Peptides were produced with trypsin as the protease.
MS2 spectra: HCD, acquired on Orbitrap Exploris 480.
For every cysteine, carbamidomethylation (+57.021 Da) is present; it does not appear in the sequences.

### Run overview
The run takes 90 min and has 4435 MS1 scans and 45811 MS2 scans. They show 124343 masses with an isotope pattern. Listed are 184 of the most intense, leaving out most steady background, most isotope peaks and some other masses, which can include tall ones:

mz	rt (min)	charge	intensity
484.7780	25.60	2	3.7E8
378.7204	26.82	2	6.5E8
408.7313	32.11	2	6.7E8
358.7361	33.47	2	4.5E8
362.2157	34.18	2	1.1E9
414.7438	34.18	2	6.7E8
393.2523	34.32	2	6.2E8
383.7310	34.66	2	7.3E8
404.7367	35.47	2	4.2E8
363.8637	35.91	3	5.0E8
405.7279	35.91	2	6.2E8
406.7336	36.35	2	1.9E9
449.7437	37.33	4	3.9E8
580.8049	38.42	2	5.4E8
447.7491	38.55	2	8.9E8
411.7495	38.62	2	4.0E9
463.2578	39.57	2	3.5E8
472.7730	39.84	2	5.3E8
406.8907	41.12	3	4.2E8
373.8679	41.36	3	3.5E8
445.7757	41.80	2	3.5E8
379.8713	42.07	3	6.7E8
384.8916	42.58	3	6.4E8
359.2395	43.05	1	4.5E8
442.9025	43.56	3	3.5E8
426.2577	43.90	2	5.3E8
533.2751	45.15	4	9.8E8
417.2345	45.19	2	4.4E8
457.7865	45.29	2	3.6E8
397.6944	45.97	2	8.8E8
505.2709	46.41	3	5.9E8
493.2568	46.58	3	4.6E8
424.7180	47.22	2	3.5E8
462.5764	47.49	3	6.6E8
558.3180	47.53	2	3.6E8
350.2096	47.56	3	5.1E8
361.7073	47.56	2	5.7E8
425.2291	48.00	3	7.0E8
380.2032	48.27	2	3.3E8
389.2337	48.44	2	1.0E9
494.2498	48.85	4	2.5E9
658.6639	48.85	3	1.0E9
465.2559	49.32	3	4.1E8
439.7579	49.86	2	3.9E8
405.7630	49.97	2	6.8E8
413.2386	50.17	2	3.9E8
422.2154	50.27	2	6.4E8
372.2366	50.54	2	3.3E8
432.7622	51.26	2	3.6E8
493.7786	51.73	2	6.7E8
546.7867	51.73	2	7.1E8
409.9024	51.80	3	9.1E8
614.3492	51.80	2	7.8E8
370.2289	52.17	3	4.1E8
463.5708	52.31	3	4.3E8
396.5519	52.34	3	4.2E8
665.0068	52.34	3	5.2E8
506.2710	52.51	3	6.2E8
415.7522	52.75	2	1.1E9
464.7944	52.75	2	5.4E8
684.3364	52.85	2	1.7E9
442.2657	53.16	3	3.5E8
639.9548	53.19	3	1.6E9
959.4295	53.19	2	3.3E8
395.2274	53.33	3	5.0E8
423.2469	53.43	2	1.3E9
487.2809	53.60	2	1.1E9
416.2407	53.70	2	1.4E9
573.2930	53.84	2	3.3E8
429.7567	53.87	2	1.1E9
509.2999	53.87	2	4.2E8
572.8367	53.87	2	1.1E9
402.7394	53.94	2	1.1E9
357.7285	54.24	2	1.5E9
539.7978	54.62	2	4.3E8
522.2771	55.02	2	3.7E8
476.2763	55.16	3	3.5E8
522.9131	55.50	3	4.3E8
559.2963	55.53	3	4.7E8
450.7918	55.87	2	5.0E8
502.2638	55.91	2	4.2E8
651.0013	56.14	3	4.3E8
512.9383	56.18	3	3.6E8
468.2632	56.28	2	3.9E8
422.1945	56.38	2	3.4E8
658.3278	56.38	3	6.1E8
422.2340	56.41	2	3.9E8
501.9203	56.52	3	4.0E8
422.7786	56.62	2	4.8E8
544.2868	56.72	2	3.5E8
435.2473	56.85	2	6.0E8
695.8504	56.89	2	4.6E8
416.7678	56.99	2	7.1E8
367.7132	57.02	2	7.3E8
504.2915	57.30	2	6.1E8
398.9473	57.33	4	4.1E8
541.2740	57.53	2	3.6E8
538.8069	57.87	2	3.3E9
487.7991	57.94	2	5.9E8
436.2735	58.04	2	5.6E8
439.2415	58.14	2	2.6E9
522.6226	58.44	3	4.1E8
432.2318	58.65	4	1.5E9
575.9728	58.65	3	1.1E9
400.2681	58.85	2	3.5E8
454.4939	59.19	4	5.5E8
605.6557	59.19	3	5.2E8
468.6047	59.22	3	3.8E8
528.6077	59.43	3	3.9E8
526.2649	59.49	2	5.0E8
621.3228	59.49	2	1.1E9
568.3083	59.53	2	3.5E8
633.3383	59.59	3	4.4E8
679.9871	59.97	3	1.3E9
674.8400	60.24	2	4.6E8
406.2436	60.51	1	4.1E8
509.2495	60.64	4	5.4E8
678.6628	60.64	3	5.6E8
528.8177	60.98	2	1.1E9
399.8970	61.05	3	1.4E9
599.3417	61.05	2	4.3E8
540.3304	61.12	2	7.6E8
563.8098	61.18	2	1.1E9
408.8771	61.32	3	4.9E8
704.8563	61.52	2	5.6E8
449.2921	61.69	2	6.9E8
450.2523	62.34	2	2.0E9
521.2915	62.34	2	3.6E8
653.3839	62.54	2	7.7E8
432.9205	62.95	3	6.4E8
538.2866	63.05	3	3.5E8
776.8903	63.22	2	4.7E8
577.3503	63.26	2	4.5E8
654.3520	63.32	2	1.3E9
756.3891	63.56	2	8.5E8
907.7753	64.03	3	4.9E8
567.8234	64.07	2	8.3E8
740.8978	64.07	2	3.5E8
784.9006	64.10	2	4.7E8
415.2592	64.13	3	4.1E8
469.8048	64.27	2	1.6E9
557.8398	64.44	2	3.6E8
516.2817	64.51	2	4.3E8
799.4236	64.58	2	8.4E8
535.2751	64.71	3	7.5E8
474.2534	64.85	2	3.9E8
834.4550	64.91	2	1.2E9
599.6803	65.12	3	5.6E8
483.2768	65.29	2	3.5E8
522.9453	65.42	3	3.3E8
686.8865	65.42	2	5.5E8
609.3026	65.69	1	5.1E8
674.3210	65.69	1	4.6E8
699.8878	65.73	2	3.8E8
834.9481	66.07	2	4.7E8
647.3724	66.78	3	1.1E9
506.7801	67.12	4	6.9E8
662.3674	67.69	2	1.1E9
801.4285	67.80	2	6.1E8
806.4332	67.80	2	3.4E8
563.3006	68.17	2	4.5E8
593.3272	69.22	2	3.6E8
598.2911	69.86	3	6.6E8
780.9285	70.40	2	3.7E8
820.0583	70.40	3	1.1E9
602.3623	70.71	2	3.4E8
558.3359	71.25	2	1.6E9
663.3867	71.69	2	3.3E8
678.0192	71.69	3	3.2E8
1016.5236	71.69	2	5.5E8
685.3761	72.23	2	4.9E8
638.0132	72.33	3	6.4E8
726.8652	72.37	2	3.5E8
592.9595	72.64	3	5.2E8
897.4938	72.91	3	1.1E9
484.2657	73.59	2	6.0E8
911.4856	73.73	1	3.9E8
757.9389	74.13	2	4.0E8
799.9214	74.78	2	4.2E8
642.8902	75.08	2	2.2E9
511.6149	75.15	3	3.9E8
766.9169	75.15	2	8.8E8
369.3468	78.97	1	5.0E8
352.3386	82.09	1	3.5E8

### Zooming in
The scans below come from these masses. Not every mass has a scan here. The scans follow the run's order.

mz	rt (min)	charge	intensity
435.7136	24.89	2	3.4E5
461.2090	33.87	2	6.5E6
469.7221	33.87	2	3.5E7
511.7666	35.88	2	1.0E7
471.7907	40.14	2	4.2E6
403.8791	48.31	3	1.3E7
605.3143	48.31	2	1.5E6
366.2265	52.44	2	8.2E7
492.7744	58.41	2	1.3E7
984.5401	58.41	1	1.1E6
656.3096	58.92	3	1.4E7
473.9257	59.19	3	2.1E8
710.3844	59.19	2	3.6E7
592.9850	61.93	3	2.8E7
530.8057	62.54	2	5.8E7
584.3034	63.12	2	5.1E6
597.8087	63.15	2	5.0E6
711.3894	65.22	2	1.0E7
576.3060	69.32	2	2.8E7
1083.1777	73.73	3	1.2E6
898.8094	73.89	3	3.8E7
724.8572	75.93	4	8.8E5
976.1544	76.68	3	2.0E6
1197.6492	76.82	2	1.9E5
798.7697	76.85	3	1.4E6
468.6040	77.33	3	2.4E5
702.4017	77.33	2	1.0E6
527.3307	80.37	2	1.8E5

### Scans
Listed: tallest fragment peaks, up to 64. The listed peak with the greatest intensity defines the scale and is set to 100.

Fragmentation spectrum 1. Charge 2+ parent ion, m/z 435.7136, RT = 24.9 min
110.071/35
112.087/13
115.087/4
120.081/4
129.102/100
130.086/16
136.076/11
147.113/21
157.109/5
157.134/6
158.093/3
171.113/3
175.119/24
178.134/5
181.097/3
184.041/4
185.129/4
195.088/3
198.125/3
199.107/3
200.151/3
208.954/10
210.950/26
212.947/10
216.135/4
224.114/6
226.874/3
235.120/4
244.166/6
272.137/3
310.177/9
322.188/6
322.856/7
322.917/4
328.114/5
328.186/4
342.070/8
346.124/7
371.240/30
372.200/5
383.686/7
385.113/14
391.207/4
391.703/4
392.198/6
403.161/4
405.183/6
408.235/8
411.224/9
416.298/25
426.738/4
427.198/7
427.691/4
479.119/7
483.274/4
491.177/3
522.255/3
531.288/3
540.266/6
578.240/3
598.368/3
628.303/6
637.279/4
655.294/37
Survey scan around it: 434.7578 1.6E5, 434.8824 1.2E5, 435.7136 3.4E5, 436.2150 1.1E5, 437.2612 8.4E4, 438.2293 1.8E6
Peak identities: 129.10 [y1-H2O]; 130.09 [y1-NH3]; 136.08 [imm(Y)]; 147.11 [y1]; 198.13 [b2-H2O]; 199.11 [b2-NH3]; 216.14 [b2]; 310.18 [y2]; 328.11 [internal DET-H2O]; 346.12 [internal DET]; 383.69 [y6-NH3 2+]; 392.20 [y6 2+]; 411.22 [y3]; 427.20 [prec-NH3 2+]; 522.26 [y4-H2O]; 540.27 [y4]; 637.28 [y5-H2O]; 655.29 [y5]
Candidate: SKDETYK (confident)

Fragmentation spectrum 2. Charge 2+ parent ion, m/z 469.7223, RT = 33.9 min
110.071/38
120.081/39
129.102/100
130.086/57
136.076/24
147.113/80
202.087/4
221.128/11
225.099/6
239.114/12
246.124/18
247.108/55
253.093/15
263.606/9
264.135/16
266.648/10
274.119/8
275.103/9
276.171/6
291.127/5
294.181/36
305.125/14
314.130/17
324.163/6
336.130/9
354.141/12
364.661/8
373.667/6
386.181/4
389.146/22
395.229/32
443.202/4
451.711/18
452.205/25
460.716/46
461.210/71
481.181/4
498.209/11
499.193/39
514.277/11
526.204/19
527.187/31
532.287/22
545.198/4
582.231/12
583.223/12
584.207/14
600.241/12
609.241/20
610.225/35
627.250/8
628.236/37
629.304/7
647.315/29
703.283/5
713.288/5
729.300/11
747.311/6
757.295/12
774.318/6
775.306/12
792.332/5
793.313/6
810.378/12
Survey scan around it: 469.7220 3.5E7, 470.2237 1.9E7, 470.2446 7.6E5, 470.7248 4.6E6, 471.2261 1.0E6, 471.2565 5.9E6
Peak identities: 110.07 [imm(H)]; 120.08 [imm(F)]; 129.10 [y1-H2O]; 130.09 [y1-NH3]; 136.08 [imm(Y)]; 147.11 [y1]; 225.10 [internal DH-CO]; 239.11 [internal HT]; 253.09 [internal DH]; 263.61 [b4-H2O 2+]; 264.14 [a2]; 266.65 [y4 2+]; 274.12 [b2-H2O]; 275.10 [b2-NH3]; 276.17 [y2-H2O]; 294.18 [y2]; 314.13 [b5-H2O 2+]; 324.16 [y5 2+]; 336.13 [internal DHT-H2O]; 354.14 [internal DHT]; 386.18 [internal HTF]; 389.15 [b3-H2O]; 395.23 [y3]; 460.72 [prec-H2O 2+]; 461.21 [prec-NH3 2+]; 514.28 [y4-H2O]; 526.20 [b4-H2O]; 527.19 [b4-NH3]; 532.29 [y4]; 627.25 [b5-H2O]; 628.24 [b5-NH3]; 629.30 [y5-H2O]; 647.32 [y5]; 774.32 [b6-H2O]; 775.31 [b6-NH3]; 792.33 [b6]; 810.38 [y6]
Candidate: QYDHTFK (confident)

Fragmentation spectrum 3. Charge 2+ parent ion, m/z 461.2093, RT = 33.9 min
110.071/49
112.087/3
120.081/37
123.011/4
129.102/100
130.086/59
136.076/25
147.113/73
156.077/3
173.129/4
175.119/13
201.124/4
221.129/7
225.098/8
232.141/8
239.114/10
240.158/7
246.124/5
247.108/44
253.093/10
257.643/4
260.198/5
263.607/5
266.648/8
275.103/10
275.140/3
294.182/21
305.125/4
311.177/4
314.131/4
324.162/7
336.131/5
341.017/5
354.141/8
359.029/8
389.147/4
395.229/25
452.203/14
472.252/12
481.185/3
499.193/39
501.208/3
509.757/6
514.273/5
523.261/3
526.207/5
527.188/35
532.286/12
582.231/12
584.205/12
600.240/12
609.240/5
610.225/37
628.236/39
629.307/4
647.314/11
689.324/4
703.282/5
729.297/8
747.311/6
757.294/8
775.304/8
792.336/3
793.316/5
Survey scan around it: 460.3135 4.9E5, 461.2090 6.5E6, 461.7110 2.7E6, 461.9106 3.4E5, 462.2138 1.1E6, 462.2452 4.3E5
Compared with scan 2, the neutral mass is about 17.03 Da lighter. The peaks in common include scan 2's y1, y2, y3, y4, y4 2+, y5 and y5 2+. Moved by the same mass: scan 2's b6 to 775.30.
Peak identities: 110.07 [imm(H)]; 120.08 [imm(F)]; 129.10 [y1-H2O]; 130.09 [y1-NH3]; 136.08 [imm(Y)]; 147.11 [y1]; 225.10 [internal DH-CO]; 239.11 [internal HT]; 247.11 [a2]; 253.09 [internal DH]; 257.64 [y4-H2O 2+]; 266.65 [y4 2+]; 275.10 [b2]; 294.18 [y2]; 324.16 [y5 2+]; 336.13 [internal DHT-H2O]; 354.14 [internal DHT]; 395.23 [y3]; 452.20 [prec-H2O 2+]; 499.19 [a4]; 501.21 [internal DHTF]; 514.27 [y4-H2O]; 527.19 [b4]; 532.29 [y4]; 600.24 [a5]; 610.23 [b5-H2O]; 628.24 [b5]; 629.31 [y5-H2O]; 647.31 [y5]; 747.31 [a6]; 757.29 [b6-H2O]; 775.30 [b6]
Candidate: (pyro)-QYDHTFK (confident)

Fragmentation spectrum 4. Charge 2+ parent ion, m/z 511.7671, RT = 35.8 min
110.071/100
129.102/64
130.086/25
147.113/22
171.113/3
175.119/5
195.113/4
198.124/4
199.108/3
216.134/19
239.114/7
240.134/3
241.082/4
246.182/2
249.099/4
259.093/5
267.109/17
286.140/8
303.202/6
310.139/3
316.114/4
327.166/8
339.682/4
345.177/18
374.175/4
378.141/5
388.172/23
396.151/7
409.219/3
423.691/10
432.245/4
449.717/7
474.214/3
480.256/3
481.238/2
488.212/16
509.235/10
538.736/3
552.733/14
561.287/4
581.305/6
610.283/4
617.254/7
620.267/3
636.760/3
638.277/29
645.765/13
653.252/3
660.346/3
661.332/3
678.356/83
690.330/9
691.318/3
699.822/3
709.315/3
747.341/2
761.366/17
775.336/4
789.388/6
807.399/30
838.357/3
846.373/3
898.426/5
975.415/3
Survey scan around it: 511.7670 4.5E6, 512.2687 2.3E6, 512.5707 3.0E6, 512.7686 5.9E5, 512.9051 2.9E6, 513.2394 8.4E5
Peak identities: 175.12 [y1]; 198.12 [b2-H2O]; 199.11 [b2-NH3]; 216.13 [b2]; 327.17 [b3-H2O]; 339.68 [y6 2+]; 345.18 [b3]; 409.22 [y3]; 480.26 [y4]; 581.31 [y5]; 660.35 [y6-H2O]; 661.33 [y6-NH3]; 678.36 [y6]; 789.39 [y7-H2O]; 807.40 [y7]
Candidate: SKEPTASFR (confident)

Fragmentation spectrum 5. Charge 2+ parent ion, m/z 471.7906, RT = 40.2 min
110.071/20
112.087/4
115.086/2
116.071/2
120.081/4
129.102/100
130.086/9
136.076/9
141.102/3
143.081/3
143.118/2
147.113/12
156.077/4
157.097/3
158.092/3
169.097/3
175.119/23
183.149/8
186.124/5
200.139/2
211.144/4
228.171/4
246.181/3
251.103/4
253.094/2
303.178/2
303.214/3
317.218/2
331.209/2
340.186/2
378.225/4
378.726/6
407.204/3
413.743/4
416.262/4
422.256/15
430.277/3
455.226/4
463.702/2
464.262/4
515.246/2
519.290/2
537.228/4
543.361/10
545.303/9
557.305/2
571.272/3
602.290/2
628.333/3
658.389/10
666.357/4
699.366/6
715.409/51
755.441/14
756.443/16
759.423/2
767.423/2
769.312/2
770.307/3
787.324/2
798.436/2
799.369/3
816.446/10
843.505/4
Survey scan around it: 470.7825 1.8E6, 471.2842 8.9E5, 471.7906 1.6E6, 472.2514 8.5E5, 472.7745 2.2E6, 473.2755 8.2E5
Peak identities: 112.09 [imm(R-NH3)]; 158.09 [y1-NH3]; 175.12 [y1]; 211.14 [b2-NH3]; 228.17 [b2]; 331.21 [y3]; 413.74 [y8-NH3 2+]; 422.26 [y8 2+]; 430.28 [y4]; 543.36 [y5]; 658.39 [y6]; 715.41 [y7]; 843.51 [y8]
Candidate: VKGDIVGVR (confident)
Probable co-eluting peptide: KGDVDLAVK [z=2] - 147.11 [y1]; 186.12 [b2]; 246.18 [y2]; 317.22 [y3]; 515.25 [b5]; 628.33 [b6]; 699.37 [b7]; 759.42 [y7]; 798.44 [b8]; 816.45 [y8]

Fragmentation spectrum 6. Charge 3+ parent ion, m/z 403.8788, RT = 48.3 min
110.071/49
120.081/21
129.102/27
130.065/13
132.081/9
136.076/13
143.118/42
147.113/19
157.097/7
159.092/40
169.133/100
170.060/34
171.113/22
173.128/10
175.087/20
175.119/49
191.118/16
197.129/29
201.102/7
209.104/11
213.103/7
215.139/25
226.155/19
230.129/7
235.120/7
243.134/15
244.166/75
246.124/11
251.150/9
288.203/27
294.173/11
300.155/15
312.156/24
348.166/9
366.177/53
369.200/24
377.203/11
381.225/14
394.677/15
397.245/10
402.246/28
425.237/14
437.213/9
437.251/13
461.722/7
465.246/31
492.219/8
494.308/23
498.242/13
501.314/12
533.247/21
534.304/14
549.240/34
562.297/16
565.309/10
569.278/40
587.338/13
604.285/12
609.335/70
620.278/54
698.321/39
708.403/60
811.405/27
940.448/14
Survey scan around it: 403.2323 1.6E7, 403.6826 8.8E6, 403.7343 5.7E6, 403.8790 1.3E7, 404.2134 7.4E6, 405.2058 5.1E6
Peak identities: 110.07 [imm(H)]; 129.10 [a2]; 157.10 [b2]; 175.12 [y1]; 369.20 [y3]; 461.72 [y8-H2O 2+]; 498.24 [y4]; 569.28 [y5]; 698.32 [y6]; 811.41 [y7]; 940.45 [y8]
Candidate: VGLELEAEGHR (confident)

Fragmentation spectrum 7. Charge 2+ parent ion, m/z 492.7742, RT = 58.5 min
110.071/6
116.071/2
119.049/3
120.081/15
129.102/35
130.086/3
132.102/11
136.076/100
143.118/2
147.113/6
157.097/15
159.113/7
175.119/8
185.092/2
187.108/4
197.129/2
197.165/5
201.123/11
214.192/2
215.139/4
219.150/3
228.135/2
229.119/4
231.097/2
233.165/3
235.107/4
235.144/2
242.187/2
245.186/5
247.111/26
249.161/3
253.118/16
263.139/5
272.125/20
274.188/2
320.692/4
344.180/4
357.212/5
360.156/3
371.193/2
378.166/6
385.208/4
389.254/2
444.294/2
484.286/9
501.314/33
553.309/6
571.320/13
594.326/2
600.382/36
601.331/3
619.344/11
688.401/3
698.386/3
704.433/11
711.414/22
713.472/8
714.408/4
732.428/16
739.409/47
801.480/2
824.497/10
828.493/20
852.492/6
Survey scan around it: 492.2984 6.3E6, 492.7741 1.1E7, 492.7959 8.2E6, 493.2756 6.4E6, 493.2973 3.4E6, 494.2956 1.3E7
Peak identities: 120.08 [imm(F)]; 136.08 [imm(Y)]; 214.19 [a2]; 235.11 [y2-H2O]; 242.19 [b2]; 253.12 [y2]; 344.18 [internal TEL]; 360.16 [internal FTE-H2O]; 378.17 [internal FTE]; 389.25 [b3]; 601.33 [b5-H2O]; 619.34 [b5]; 704.43 [a6]; 732.43 [b6]
Candidate: KIFTELYA (probable)

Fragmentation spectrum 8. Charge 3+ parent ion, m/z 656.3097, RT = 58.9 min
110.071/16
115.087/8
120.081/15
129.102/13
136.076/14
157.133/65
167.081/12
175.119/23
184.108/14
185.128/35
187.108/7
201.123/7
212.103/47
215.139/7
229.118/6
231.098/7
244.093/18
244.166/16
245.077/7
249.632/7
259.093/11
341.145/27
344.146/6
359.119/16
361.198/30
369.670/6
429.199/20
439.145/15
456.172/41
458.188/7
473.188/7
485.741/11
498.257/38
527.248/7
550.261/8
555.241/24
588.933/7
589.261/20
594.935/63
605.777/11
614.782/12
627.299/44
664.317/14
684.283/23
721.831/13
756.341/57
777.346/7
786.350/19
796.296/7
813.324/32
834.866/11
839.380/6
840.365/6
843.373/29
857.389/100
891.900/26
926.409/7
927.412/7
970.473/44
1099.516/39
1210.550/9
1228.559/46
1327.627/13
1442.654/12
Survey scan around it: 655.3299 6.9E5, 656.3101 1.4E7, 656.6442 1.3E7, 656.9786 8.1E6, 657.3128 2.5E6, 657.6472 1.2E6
Peak identities: 110.07 [imm(H)]; 157.13 [a2]; 175.12 [y1]; 184.11 [internal PN-CO]; 185.13 [b2]; 201.12 [internal VE-CO]; 212.10 [internal PN]; 215.14 [internal LT]; 229.12 [internal VE]; 231.10 [internal TE]; 244.09 [internal NE]; 245.08 [internal ED]; 249.63 [y3 2+]; 259.09 [internal EE]; 341.15 [internal PNE]; 344.15 [internal EDV]; 359.12 [internal NED]; 361.20 [y2]; 369.67 [y5-H2O 2+]; 429.20 [y6 2+]; 456.17 [internal PNED]; 458.19 [internal NEDV]; 473.19 [internal EDVE]; 485.74 [y7 2+]; 498.26 [y3]; 550.26 [y8 2+]; 555.24 [internal PNEDV]; 594.94 [y14 3+]; 605.78 [y9-H2O 2+]; 614.78 [y9 2+]; 627.30 [y4]; 664.32 [y10 2+]; 684.28 [internal PNEDVE]; 721.83 [y11 2+]; 756.34 [y5]; 777.35 [y12-H2O 2+]; 786.35 [y12 2+]; 834.87 [y13-NH3 2+]; 839.38 [y6-H2O]; 840.37 [y6-NH3]; 843.37 [y13 2+]; 857.39 [y6]; 891.90 [y14 2+]; 927.41 [y15 2+]; 970.47 [y7]; 1099.52 [y8]; 1210.55 [y9-H2O]; 1228.56 [y9]; 1327.63 [y10]; 1442.65 [y11]
Candidate: LAPNEDVEELTEEHWR (confident)

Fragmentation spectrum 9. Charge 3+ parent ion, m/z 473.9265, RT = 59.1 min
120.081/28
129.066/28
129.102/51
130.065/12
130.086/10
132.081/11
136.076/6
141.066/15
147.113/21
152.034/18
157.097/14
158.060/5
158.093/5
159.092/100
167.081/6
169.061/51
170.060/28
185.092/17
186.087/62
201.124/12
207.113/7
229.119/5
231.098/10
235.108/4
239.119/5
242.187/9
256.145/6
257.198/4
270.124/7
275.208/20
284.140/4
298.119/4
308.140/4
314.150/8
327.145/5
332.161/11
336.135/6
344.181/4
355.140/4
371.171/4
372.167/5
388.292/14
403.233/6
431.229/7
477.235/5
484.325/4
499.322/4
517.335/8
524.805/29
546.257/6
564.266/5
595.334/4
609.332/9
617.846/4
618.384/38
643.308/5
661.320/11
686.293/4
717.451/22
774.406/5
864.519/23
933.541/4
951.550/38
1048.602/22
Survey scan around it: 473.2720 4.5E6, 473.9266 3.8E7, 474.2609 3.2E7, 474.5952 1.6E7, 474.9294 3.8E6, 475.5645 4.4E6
Peak identities: 120.08 [imm(F)]; 129.10 [y1-H2O]; 130.09 [y1-NH3]; 147.11 [y1]; 157.10 [internal PS-CO]; 158.09 [a2]; 159.09 [imm(W)]; 167.08 [internal PS-H2O]; 169.06 [b2-NH3]; 185.09 [internal PS]; 186.09 [b2]; 201.12 [internal VT]; 207.11 [internal SF-CO]; 231.10 [internal TE]; 235.11 [internal SF]; 242.19 [internal IK]; 256.15 [internal WP-CO]; 257.20 [y2-H2O]; 275.21 [y2]; 284.14 [internal WP]; 314.15 [internal PSF-H2O]; 332.16 [internal PSF]; 344.18 [internal TEI]; 355.14 [b3-NH3]; 371.17 [internal WPS]; 372.17 [b3]; 388.29 [y3]; 431.23 [internal PSFV]; 477.24 [internal FVTE]; 499.32 [y4-H2O]; 517.34 [y4]; 524.81 [y9 2+]; 609.33 [y10-NH3 2+]; 617.85 [y10 2+]; 618.38 [y5]; 661.32 [internal PSFVTE]; 686.29 [b6-NH3]; 717.45 [y6]; 864.52 [y7]; 933.54 [y8-H2O]; 951.55 [y8]; 1048.60 [y9]
Candidate: GQWPSFVTEIKK (confident)

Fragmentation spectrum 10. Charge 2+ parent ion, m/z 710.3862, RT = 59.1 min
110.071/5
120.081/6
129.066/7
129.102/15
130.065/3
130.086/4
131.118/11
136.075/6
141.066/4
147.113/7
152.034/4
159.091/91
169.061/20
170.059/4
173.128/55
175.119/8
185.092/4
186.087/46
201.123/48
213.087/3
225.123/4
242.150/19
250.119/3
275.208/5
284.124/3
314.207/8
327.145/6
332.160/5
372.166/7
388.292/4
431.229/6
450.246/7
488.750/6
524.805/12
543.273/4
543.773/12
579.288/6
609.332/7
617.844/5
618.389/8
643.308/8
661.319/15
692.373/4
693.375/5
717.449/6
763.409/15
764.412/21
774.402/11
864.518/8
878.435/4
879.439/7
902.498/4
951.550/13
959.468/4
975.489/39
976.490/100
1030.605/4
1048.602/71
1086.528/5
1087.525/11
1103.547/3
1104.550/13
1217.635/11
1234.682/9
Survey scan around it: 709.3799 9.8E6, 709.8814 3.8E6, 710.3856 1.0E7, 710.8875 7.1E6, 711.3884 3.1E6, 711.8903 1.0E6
Same neutral mass as scan 9, in a different charge state and at about the same time. Shared peaks include scan 9's y2, y3, y6, y7, y8, y9, y9 2+ and y10 2+.
Peak identities: 120.08 [imm(F)]; 129.10 [y1-H2O]; 130.09 [y1-NH3]; 147.11 [y1]; 159.09 [imm(W)]; 169.06 [b2-NH3]; 186.09 [b2]; 275.21 [y2]; 332.16 [internal PSF]; 372.17 [b3]; 388.29 [y3]; 431.23 [internal PSFV]; 524.81 [y9 2+]; 609.33 [y10-NH3 2+]; 617.84 [y10 2+]; 661.32 [internal PSFVTE]; 717.45 [y6]; 864.52 [y7]; 951.55 [y8]; 1048.60 [y9]; 1234.68 [y10]
Candidate: GQWPSFVTEIKK (confident)

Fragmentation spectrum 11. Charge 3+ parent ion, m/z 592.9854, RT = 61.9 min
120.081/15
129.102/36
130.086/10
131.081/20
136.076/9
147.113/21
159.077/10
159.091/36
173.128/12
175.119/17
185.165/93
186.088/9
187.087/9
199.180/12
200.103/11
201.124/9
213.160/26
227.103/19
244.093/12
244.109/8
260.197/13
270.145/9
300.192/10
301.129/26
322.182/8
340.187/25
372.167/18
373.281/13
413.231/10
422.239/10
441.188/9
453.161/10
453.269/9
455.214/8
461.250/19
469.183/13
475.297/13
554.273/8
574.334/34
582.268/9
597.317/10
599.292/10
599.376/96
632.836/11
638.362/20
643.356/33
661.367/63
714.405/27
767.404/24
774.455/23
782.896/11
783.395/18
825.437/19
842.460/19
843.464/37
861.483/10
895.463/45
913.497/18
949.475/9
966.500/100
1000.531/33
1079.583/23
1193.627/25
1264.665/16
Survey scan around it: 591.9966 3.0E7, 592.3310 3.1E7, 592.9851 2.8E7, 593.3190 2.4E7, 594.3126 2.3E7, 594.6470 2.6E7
Peak identities: 136.08 [imm(Y)]; 159.09 [imm(W)]; 175.12 [y1]; 185.17 [a2]; 213.16 [b2]; 301.13 [internal GGW]; 372.17 [internal WAN]; 475.30 [y4]; 597.32 [y10 2+]; 632.84 [y11 2+]; 638.36 [y5]; 767.40 [y6]; 782.90 [y14 2+]; 783.40 [y14 2+ isotope]; 895.46 [y7]; 949.48 [y8-NH3]; 966.50 [y8]; 1079.58 [y9]; 1193.63 [y10]; 1264.67 [y11]
Candidate: VLGGWANIAQEYATKR (confident)
Probable co-eluting peptide: KGAGFLSISAQDPELLK [z=3] - 147.11 [y1]; 260.20 [y2]; 373.28 [y3]; 461.25 [b5]; 574.33 [b6]; 599.38 [y5]; 661.37 [b7]; 714.41 [y6]; 774.46 [b8]; 842.46 [y7]; 861.48 [b9]; 913.50 [y8]; 1000.53 [y9]

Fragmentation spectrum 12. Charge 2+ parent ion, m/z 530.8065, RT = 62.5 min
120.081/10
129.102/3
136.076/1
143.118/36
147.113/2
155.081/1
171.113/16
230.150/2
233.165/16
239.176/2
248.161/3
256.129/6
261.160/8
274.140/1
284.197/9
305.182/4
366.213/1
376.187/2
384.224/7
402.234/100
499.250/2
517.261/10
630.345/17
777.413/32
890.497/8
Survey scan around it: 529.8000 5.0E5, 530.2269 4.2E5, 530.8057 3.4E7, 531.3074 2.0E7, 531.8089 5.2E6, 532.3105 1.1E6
Peak identities: 120.08 [imm(F)]; 129.10 [y1-H2O]; 143.12 [a2]; 147.11 [y1]; 155.08 [internal PG]; 171.11 [b2]; 230.15 [y2-H2O]; 233.17 [internal IF-CO]; 248.16 [y2]; 256.13 [internal PGT]; 261.16 [internal IF]; 284.20 [b3]; 305.18 [y3]; 376.19 [internal FID]; 384.22 [y4-H2O]; 402.23 [y4]; 499.25 [y5-H2O]; 517.26 [y5]; 630.35 [y6]; 777.41 [y7]; 890.50 [y8]
Candidate: GIIFIDPGTK (confident)

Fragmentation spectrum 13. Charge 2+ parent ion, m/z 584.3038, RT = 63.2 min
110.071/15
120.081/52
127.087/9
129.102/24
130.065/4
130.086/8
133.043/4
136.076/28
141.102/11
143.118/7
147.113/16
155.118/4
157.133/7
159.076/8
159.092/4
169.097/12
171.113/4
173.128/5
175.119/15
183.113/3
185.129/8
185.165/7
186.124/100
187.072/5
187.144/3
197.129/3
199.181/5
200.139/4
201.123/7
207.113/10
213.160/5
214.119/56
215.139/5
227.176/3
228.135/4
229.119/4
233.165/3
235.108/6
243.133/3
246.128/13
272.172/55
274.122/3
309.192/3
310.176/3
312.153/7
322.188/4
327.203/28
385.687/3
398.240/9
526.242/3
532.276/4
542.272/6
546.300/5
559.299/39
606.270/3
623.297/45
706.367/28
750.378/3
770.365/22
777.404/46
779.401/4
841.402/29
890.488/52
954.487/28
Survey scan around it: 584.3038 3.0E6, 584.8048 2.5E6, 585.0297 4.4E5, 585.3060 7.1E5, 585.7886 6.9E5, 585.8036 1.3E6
Peak identities: 120.08 [imm(F)]; 157.13 [internal LA-CO]; 175.12 [y1]; 185.13 [internal LA]; 185.17 [internal VL-CO]; 186.12 [a2]; 213.16 [internal VL]; 214.12 [b2]; 309.19 [b3-H2O]; 310.18 [b3-NH3]; 312.15 [y5 2+]; 322.19 [y2]; 327.20 [b3]; 385.69 [y6 2+]; 398.24 [b4]; 526.24 [y4]; 559.30 [y5-CH4SO]; 606.27 [y5-NH3]; 623.30 [y5]; 706.37 [y6-CH4SO]; 770.37 [y6]; 777.40 [y7-CH4SO]; 841.40 [y7]; 890.49 [y8-CH4SO]; 954.49 [y8]
Candidate: NVLAFPGM(ox)FR (confident)

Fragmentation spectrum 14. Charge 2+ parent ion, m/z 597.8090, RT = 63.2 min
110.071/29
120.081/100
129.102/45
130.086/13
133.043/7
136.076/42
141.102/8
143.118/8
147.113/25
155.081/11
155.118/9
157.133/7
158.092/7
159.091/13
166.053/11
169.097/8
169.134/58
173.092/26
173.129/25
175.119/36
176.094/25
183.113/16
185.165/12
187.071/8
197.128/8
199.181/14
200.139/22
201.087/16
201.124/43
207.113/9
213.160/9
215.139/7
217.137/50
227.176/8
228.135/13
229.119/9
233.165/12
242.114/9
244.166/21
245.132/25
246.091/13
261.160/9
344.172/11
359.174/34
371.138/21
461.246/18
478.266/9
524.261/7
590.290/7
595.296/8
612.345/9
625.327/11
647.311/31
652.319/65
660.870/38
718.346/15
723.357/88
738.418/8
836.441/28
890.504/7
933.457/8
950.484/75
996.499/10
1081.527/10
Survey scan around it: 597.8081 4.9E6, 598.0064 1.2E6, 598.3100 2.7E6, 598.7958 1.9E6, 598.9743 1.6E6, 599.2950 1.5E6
Peak identities: 136.08 [imm(Y)]; 158.09 [y1-NH3]; 159.09 [imm(W)]; 175.12 [y1]; 217.14 [a2]; 245.13 [b2]; 344.17 [y2-NH3]; 359.17 [b3]; 524.26 [y3]; 595.30 [y4]; 652.32 [y5]; 723.36 [y6]; 836.44 [y7]; 933.46 [y8-NH3]; 950.48 [y8]; 1081.53 [y9]
Candidate: LMNLAGAYWR (confident)

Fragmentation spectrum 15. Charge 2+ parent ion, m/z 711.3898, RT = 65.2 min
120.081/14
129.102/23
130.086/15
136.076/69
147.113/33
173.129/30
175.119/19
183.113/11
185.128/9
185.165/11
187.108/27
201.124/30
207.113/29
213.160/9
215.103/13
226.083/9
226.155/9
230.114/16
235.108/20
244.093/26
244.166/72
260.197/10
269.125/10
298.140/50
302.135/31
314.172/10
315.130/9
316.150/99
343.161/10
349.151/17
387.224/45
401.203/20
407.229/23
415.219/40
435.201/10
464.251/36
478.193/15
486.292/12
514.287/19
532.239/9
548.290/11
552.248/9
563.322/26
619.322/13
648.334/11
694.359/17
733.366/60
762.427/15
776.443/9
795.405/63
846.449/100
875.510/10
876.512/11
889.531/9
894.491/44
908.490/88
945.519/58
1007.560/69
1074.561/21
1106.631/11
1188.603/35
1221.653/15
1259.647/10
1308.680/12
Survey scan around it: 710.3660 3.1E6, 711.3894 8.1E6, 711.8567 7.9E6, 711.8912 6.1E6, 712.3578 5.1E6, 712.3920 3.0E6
Peak identities: 129.10 [y1-H2O]; 130.09 [y1-NH3]; 136.08 [imm(Y)]; 147.11 [y1]; 173.13 [a2]; 183.11 [b2-H2O]; 185.17 [internal VI-CO]; 187.11 [internal DV-CO]; 201.12 [b2]; 213.16 [internal VI]; 215.10 [internal DV]; 226.16 [y2-H2O]; 244.17 [y2]; 298.14 [b3-H2O]; 302.14 [internal SDV]; 314.17 [internal DVV]; 316.15 [b3]; 387.22 [a4]; 401.20 [internal SDVV]; 407.23 [y3]; 415.22 [b4]; 464.25 [y4]; 486.29 [a5]; 514.29 [b5]; 563.32 [y5]; 694.36 [y6]; 795.41 [y7]; 908.49 [y8]; 1007.56 [y9]; 1106.63 [y10]; 1221.65 [y11]; 1308.68 [y12]
Candidate: LSDVVITMVGYPK (confident)

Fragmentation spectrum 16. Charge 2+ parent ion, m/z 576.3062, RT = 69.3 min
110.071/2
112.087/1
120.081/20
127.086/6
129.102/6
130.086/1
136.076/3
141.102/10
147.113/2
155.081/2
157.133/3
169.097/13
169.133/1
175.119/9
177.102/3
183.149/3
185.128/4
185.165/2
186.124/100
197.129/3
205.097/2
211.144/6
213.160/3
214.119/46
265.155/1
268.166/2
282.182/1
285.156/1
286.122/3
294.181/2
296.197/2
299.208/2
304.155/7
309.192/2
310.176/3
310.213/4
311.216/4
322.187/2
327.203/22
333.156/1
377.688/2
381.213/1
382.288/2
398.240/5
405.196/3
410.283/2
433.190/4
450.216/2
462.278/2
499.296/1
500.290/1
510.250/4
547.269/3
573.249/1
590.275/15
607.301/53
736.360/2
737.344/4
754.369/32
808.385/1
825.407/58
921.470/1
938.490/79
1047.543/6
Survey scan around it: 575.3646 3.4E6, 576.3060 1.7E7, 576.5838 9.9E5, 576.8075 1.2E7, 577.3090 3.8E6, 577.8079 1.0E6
Compared with scan 13, this peptide measures about 16.00 Da lighter. Recurring here: that scan's b2, b3, b4, y1 and y2. Moved by the same mass, divided by the ion's charge: scan 13's y4 to 510.25, y5 to 607.30, y5 2+ to 304.16, y6 to 754.37, y6 2+ to 377.69.
Peak identities: 112.09 [imm(R-NH3)]; 120.08 [imm(F)]; 127.09 [internal PG-CO]; 155.08 [internal PG]; 157.13 [internal LA-CO]; 175.12 [y1]; 185.13 [internal LA]; 185.17 [internal VL-CO]; 186.12 [a2]; 213.16 [internal VL]; 214.12 [b2]; 286.12 [internal PGM]; 299.21 [a3]; 304.16 [y5 2+]; 309.19 [b3-H2O]; 310.18 [b3-NH3]; 322.19 [y2]; 327.20 [b3]; 377.69 [y6 2+]; 381.21 [b4-NH3]; 398.24 [b4]; 433.19 [internal FPGM]; 510.25 [y4]; 590.28 [y5-NH3]; 607.30 [y5]; 737.34 [y6-NH3]; 754.37 [y6]; 808.39 [y7-NH3]; 825.41 [y7]; 921.47 [y8-NH3]; 938.49 [y8]
Candidate: NVLAFPGMFR (confident)

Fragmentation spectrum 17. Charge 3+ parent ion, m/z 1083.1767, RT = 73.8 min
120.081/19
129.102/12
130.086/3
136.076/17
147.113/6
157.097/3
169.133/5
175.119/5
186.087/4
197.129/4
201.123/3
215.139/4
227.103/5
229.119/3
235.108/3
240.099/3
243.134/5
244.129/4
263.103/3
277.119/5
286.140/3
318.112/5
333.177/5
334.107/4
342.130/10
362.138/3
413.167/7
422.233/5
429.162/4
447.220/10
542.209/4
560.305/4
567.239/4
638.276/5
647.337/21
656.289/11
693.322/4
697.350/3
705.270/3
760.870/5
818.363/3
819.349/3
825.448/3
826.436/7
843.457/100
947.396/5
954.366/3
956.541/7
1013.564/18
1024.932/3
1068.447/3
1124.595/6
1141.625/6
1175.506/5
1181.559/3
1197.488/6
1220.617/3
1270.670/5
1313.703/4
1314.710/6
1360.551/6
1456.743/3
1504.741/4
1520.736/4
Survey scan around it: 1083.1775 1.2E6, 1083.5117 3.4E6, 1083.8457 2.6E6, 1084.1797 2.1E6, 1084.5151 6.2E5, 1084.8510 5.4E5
Peak identities: 120.08 [imm(F)]; 129.10 [a2]; 130.09 [y1-NH3]; 136.08 [imm(Y)]; 147.11 [y1]; 157.10 [b2]; 169.13 [internal PV-CO]; 186.09 [internal QG]; 197.13 [internal PV]; 201.12 [internal SL]; 215.14 [internal LE-CO]; 227.10 [internal PE]; 229.12 [internal LD]; 235.11 [internal DF-CO]; 243.13 [internal LE]; 244.13 [b3]; 263.10 [internal DF]; 277.12 [internal FE]; 333.18 [y3]; 342.13 [internal PED]; 413.17 [internal PEDA]; 422.23 [y8 2+]; 429.16 [internal SPED]; 447.22 [y4]; 542.21 [internal PDEAE]; 560.31 [y5]; 567.24 [b6-H2O]; 638.28 [b7-H2O]; 647.34 [y6]; 656.29 [b7]; 705.27 [internal PDEAEY]; 825.45 [y8-H2O]; 826.44 [y8-NH3]; 843.46 [y8]; 956.54 [y9]; 1013.56 [y10]; 1068.45 [b11]; 1124.60 [y11-NH3]; 1141.63 [y11]; 1197.49 [b12]; 1270.67 [y12]; 1360.55 [b13]
Candidate: GVSPEDAPDEAEYLELDFEQGIPVSLNGEK (confident)

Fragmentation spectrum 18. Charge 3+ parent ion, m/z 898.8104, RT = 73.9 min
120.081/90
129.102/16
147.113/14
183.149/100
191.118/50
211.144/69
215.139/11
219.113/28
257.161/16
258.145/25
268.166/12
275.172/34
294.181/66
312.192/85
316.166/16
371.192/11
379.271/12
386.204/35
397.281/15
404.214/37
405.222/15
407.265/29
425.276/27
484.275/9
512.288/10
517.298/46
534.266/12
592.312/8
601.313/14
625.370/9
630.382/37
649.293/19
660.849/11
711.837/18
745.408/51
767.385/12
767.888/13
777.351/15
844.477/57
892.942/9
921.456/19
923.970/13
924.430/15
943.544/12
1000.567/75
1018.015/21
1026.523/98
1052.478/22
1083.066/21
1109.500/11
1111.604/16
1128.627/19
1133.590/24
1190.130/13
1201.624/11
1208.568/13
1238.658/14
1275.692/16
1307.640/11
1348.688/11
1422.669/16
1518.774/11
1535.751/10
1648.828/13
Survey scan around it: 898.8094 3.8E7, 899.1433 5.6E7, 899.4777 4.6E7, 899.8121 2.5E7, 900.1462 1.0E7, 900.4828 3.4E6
Peak identities: 120.08 [imm(F)]; 129.10 [y1-H2O]; 147.11 [y1]; 183.15 [internal PL-CO]; 191.12 [a2]; 211.14 [internal PL]; 215.14 [internal LT]; 219.11 [b2]; 257.16 [y2-H2O]; 258.15 [y2-NH3]; 268.17 [internal PIG]; 275.17 [y2]; 294.18 [internal PLT-H2O]; 312.19 [internal PLT]; 316.17 [b3]; 371.19 [internal IEQ]; 386.20 [y3-H2O]; 404.21 [y3]; 405.22 [internal PIGH]; 425.28 [internal PLTL]; 484.28 [internal IIEQ]; 512.29 [b5-H2O]; 517.30 [y4]; 534.27 [internal PIGHE]; 625.37 [b6-H2O]; 630.38 [y5]; 649.29 [internal PIGHED]; 745.41 [y6]; 844.48 [y7]; 892.94 [y15 2+]; 921.46 [y16 2+]; 943.54 [y8]; 1000.57 [y9]; 1018.02 [y18-NH3 2+]; 1026.52 [y18 2+]; 1083.07 [y19 2+]; 1111.60 [y10-NH3]; 1128.63 [y10]; 1133.59 [y20 2+]; 1190.13 [y21 2+]; 1201.62 [b22-H2O 2+]; 1238.66 [y22 2+]; 1275.69 [y11]; 1518.77 [y13]
Candidate: FAPLTLPIGHEDQFQGVVDIIEQK (confident)

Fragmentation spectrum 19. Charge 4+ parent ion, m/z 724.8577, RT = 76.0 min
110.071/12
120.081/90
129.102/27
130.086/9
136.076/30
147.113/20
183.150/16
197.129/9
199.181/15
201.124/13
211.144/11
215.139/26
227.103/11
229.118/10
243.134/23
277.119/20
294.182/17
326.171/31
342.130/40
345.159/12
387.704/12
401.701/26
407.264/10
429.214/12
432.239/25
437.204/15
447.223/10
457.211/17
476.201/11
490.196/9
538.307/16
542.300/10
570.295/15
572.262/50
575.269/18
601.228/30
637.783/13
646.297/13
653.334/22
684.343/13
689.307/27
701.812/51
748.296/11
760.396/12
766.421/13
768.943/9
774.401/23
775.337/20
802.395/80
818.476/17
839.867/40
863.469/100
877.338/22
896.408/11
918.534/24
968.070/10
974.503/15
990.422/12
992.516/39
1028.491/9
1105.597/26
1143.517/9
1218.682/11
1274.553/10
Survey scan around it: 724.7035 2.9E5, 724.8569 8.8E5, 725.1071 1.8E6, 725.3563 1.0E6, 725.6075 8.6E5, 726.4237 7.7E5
Peak identities: 110.07 [imm(H)]; 120.08 [imm(F)]; 129.10 [y1-H2O]; 130.09 [y1-NH3]; 147.11 [y1]; 183.15 [internal LP-CO]; 201.12 [internal LD-CO]; 211.14 [internal LP]; 215.14 [internal EL-CO]; 227.10 [internal PE]; 229.12 [internal LD]; 243.13 [internal EL]; 277.12 [internal FE]; 294.18 [y2]; 326.17 [internal PLD]; 342.13 [internal PED]; 345.16 [b7 2+]; 401.70 [b8 2+]; 407.26 [y3]; 432.24 [y7 2+]; 457.21 [internal PLDM]; 476.20 [b4]; 538.31 [y4]; 570.30 [internal PLDML]; 572.26 [b11 2+]; 575.27 [b5]; 601.23 [internal PEDMQ]; 637.78 [b12 2+]; 653.33 [y5]; 689.31 [b7]; 701.81 [b13 2+]; 748.30 [internal PEDMQF]; 766.42 [y6]; 774.40 [a8]; 802.40 [b8]; 839.87 [b15 2+]; 863.47 [y7]; 896.41 [b16 2+]; 974.50 [y8-H2O]; 992.52 [y8]; 1028.49 [b10]; 1105.60 [y9]; 1143.52 [b11]; 1218.68 [y10]; 1274.55 [b12]
Candidate: SHHNVGGLPEDMQFELIEPLDMLFK (confident)

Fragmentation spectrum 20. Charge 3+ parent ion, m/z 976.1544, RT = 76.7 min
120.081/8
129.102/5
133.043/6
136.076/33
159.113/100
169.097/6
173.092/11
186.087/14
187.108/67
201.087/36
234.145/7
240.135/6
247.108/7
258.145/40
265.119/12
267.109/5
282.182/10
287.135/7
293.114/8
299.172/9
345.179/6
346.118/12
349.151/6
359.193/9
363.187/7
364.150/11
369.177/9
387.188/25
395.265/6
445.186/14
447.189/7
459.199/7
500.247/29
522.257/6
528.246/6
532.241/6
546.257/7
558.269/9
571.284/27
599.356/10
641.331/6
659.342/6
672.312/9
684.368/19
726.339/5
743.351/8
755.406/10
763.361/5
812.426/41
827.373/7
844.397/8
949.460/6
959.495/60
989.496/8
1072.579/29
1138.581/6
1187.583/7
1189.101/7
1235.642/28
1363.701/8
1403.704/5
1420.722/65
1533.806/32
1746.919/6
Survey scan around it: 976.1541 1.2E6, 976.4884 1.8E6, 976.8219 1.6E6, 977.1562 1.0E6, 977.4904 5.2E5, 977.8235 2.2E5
Peak identities: 120.08 [imm(F)]; 129.10 [y1-H2O]; 133.04 [imm(C(cam))]; 136.08 [imm(Y)]; 159.11 [a2]; 169.10 [b2-H2O]; 173.09 [y3-H2O 2+]; 186.09 [internal AN]; 187.11 [b2]; 201.09 [internal AE]; 234.15 [y2]; 240.14 [b3-H2O]; 247.11 [internal YT-H2O]; 258.15 [b3]; 265.12 [internal YT]; 267.11 [internal HE]; 287.14 [internal TAN]; 293.11 [internal EY]; 299.17 [internal ANL]; 345.18 [y3-H2O]; 346.12 [internal CAN]; 349.15 [internal GQY]; 359.19 [a4]; 363.19 [y3]; 364.15 [internal AEY]; 369.18 [b4-H2O]; 387.19 [b4]; 445.19 [internal CANV]; 459.20 [internal ANLC]; 500.25 [y4]; 532.24 [b5-H2O]; 571.28 [y5]; 684.37 [y6]; 755.41 [y7]; 812.43 [y8]; 949.46 [b9]; 959.50 [y9]; 989.50 [y18 2+]; 1072.58 [y10]; 1138.58 [y21 2+]; 1189.10 [y22 2+]; 1235.64 [y11]; 1363.70 [y12]; 1403.70 [y13-NH3]; 1420.72 [y13]; 1533.81 [y14]; 1746.92 [y16]
Candidate: SVAEYTANLCANVIGQYIFGALAHESK (confident)

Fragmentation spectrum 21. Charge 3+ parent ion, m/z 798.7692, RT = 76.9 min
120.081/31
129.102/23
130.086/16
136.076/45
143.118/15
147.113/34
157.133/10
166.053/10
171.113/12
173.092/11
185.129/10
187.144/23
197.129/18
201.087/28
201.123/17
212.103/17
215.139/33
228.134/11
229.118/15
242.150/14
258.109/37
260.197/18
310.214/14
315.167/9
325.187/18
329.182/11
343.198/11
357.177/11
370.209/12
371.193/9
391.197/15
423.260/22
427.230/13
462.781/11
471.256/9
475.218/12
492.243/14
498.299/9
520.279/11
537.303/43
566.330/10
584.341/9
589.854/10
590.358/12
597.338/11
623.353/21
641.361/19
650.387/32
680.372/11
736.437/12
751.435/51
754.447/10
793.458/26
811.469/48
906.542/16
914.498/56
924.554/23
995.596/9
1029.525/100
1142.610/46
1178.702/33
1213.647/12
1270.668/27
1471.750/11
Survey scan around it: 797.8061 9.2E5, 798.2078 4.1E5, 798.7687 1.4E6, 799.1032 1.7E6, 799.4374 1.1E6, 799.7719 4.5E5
Peak identities: 129.10 [y1-H2O]; 130.09 [y1-NH3]; 136.08 [imm(Y)]; 143.12 [internal IG-CO]; 147.11 [y1]; 157.13 [internal IA-CO]; 171.11 [internal IG]; 173.09 [internal AE-CO]; 185.13 [internal IA]; 187.14 [a2]; 197.13 [b2-H2O]; 201.09 [internal AE]; 201.12 [internal LD-CO]; 215.14 [b2]; 228.13 [internal IN]; 229.12 [internal LD]; 242.15 [internal IGA]; 258.11 [internal AEG]; 260.20 [y2]; 310.21 [b3-H2O]; 329.18 [internal TIN]; 343.20 [internal TIGA]; 357.18 [internal GALD]; 370.21 [internal IGAQ]; 371.19 [internal GIAE]; 391.20 [internal INY]; 423.26 [y3]; 492.24 [internal YTIN]; 520.28 [y4-NH3]; 537.30 [y4]; 566.33 [b6-H2O]; 584.34 [b6]; 623.35 [b7-H2O]; 641.36 [b7]; 650.39 [y5]; 736.44 [b8-H2O]; 751.44 [y6]; 754.45 [b8]; 793.46 [b9-H2O]; 811.47 [b9]; 906.54 [b10-H2O]; 914.50 [y7]; 924.55 [b10]; 995.60 [b11]; 1029.53 [y8]; 1142.61 [y9]; 1213.65 [y10]; 1270.67 [y11]
Candidate: ITIGAQGLGIAEGALDYTINYIK (confident)

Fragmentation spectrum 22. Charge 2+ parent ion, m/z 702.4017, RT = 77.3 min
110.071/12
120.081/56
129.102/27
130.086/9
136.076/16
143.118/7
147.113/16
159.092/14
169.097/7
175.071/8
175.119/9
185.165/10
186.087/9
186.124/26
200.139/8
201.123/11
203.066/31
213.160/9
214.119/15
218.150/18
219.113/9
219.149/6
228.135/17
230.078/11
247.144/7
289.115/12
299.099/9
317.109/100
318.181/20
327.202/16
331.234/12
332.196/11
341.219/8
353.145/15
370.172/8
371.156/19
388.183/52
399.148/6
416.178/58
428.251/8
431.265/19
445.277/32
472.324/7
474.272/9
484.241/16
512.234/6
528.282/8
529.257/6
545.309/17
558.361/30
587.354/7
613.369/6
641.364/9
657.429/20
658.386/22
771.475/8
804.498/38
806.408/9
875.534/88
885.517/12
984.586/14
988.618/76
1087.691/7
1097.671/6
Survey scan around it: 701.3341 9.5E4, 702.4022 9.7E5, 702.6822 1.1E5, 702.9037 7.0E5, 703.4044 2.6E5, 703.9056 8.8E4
Peak identities: 120.08 [imm(F)]; 129.10 [y1-H2O]; 130.09 [y1-NH3]; 147.11 [y1]; 175.07 [a2]; 185.17 [internal VI-CO]; 186.12 [internal NV-CO]; 200.14 [y2-H2O]; 201.12 [y2-NH3]; 203.07 [b2]; 213.16 [internal VI]; 214.12 [internal NV]; 218.15 [y2]; 219.11 [internal AF]; 219.15 [internal FV-CO]; 228.14 [internal LN]; 230.08 [internal DN]; 247.14 [internal FV]; 289.12 [a3]; 299.10 [b3-H2O]; 317.11 [b3]; 318.18 [internal AFV]; 327.20 [internal NVI]; 331.23 [y3]; 332.20 [internal IAF]; 341.22 [internal LNI]; 388.18 [a4]; 399.15 [b4-NH3]; 416.18 [b4]; 428.25 [y4-NH3]; 431.27 [internal VIAF]; 445.28 [y4]; 474.27 [internal FVLN]; 512.23 [b5-NH3]; 529.26 [b5]; 558.36 [y5]; 657.43 [y6]; 804.50 [y7]; 875.53 [y8]; 988.62 [y9]; 1087.69 [y10]
Candidate: SDNVIAFVLNIAK (confident)

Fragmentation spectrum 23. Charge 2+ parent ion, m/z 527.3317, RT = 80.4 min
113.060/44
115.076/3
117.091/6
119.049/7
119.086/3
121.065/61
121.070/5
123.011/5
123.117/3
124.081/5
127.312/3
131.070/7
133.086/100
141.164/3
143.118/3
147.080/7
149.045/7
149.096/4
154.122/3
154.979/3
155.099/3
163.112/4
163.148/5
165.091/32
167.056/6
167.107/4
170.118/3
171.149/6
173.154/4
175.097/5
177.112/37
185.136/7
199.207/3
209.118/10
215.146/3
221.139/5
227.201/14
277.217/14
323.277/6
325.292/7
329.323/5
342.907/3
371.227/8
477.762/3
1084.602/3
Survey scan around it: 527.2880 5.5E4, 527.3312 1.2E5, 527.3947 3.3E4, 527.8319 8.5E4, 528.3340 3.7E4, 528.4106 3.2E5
Peak identities: none
Candidate: unidentified

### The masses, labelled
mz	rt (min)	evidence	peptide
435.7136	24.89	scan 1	SKDETYK
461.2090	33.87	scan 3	(pyro)-QYDHTFK
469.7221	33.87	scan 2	QYDHTFK
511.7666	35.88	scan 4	SKEPTASFR
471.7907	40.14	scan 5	VKGDIVGVR
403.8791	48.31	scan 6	VGLELEAEGHR
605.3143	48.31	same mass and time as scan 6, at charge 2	VGLELEAEGHR
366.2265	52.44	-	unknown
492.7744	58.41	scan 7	KIFTELYA
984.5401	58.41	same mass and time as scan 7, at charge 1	KIFTELYA
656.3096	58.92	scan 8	LAPNEDVEELTEEHWR
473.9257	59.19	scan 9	GQWPSFVTEIKK
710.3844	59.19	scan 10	GQWPSFVTEIKK
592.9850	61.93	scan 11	VLGGWANIAQEYATKR
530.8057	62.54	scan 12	GIIFIDPGTK
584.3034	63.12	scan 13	NVLAFPGM(ox)FR
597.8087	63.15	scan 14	LMNLAGAYWR
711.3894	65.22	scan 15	LSDVVITMVGYPK
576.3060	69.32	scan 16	NVLAFPGMFR
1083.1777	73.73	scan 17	GVSPEDAPDEAEYLELDFEQGIPVSLNGEK
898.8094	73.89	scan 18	FAPLTLPIGHEDQFQGVVDIIEQK
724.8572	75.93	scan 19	SHHNVGGLPEDMQFELIEPLDMLFK
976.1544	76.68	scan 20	SVAEYTANLCANVIGQYIFGALAHESK
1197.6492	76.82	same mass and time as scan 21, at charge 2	ITIGAQGLGIAEGALDYTINYIK
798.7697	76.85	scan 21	ITIGAQGLGIAEGALDYTINYIK
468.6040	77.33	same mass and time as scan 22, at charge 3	SDNVIAFVLNIAK
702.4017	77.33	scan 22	SDNVIAFVLNIAK
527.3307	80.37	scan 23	unknown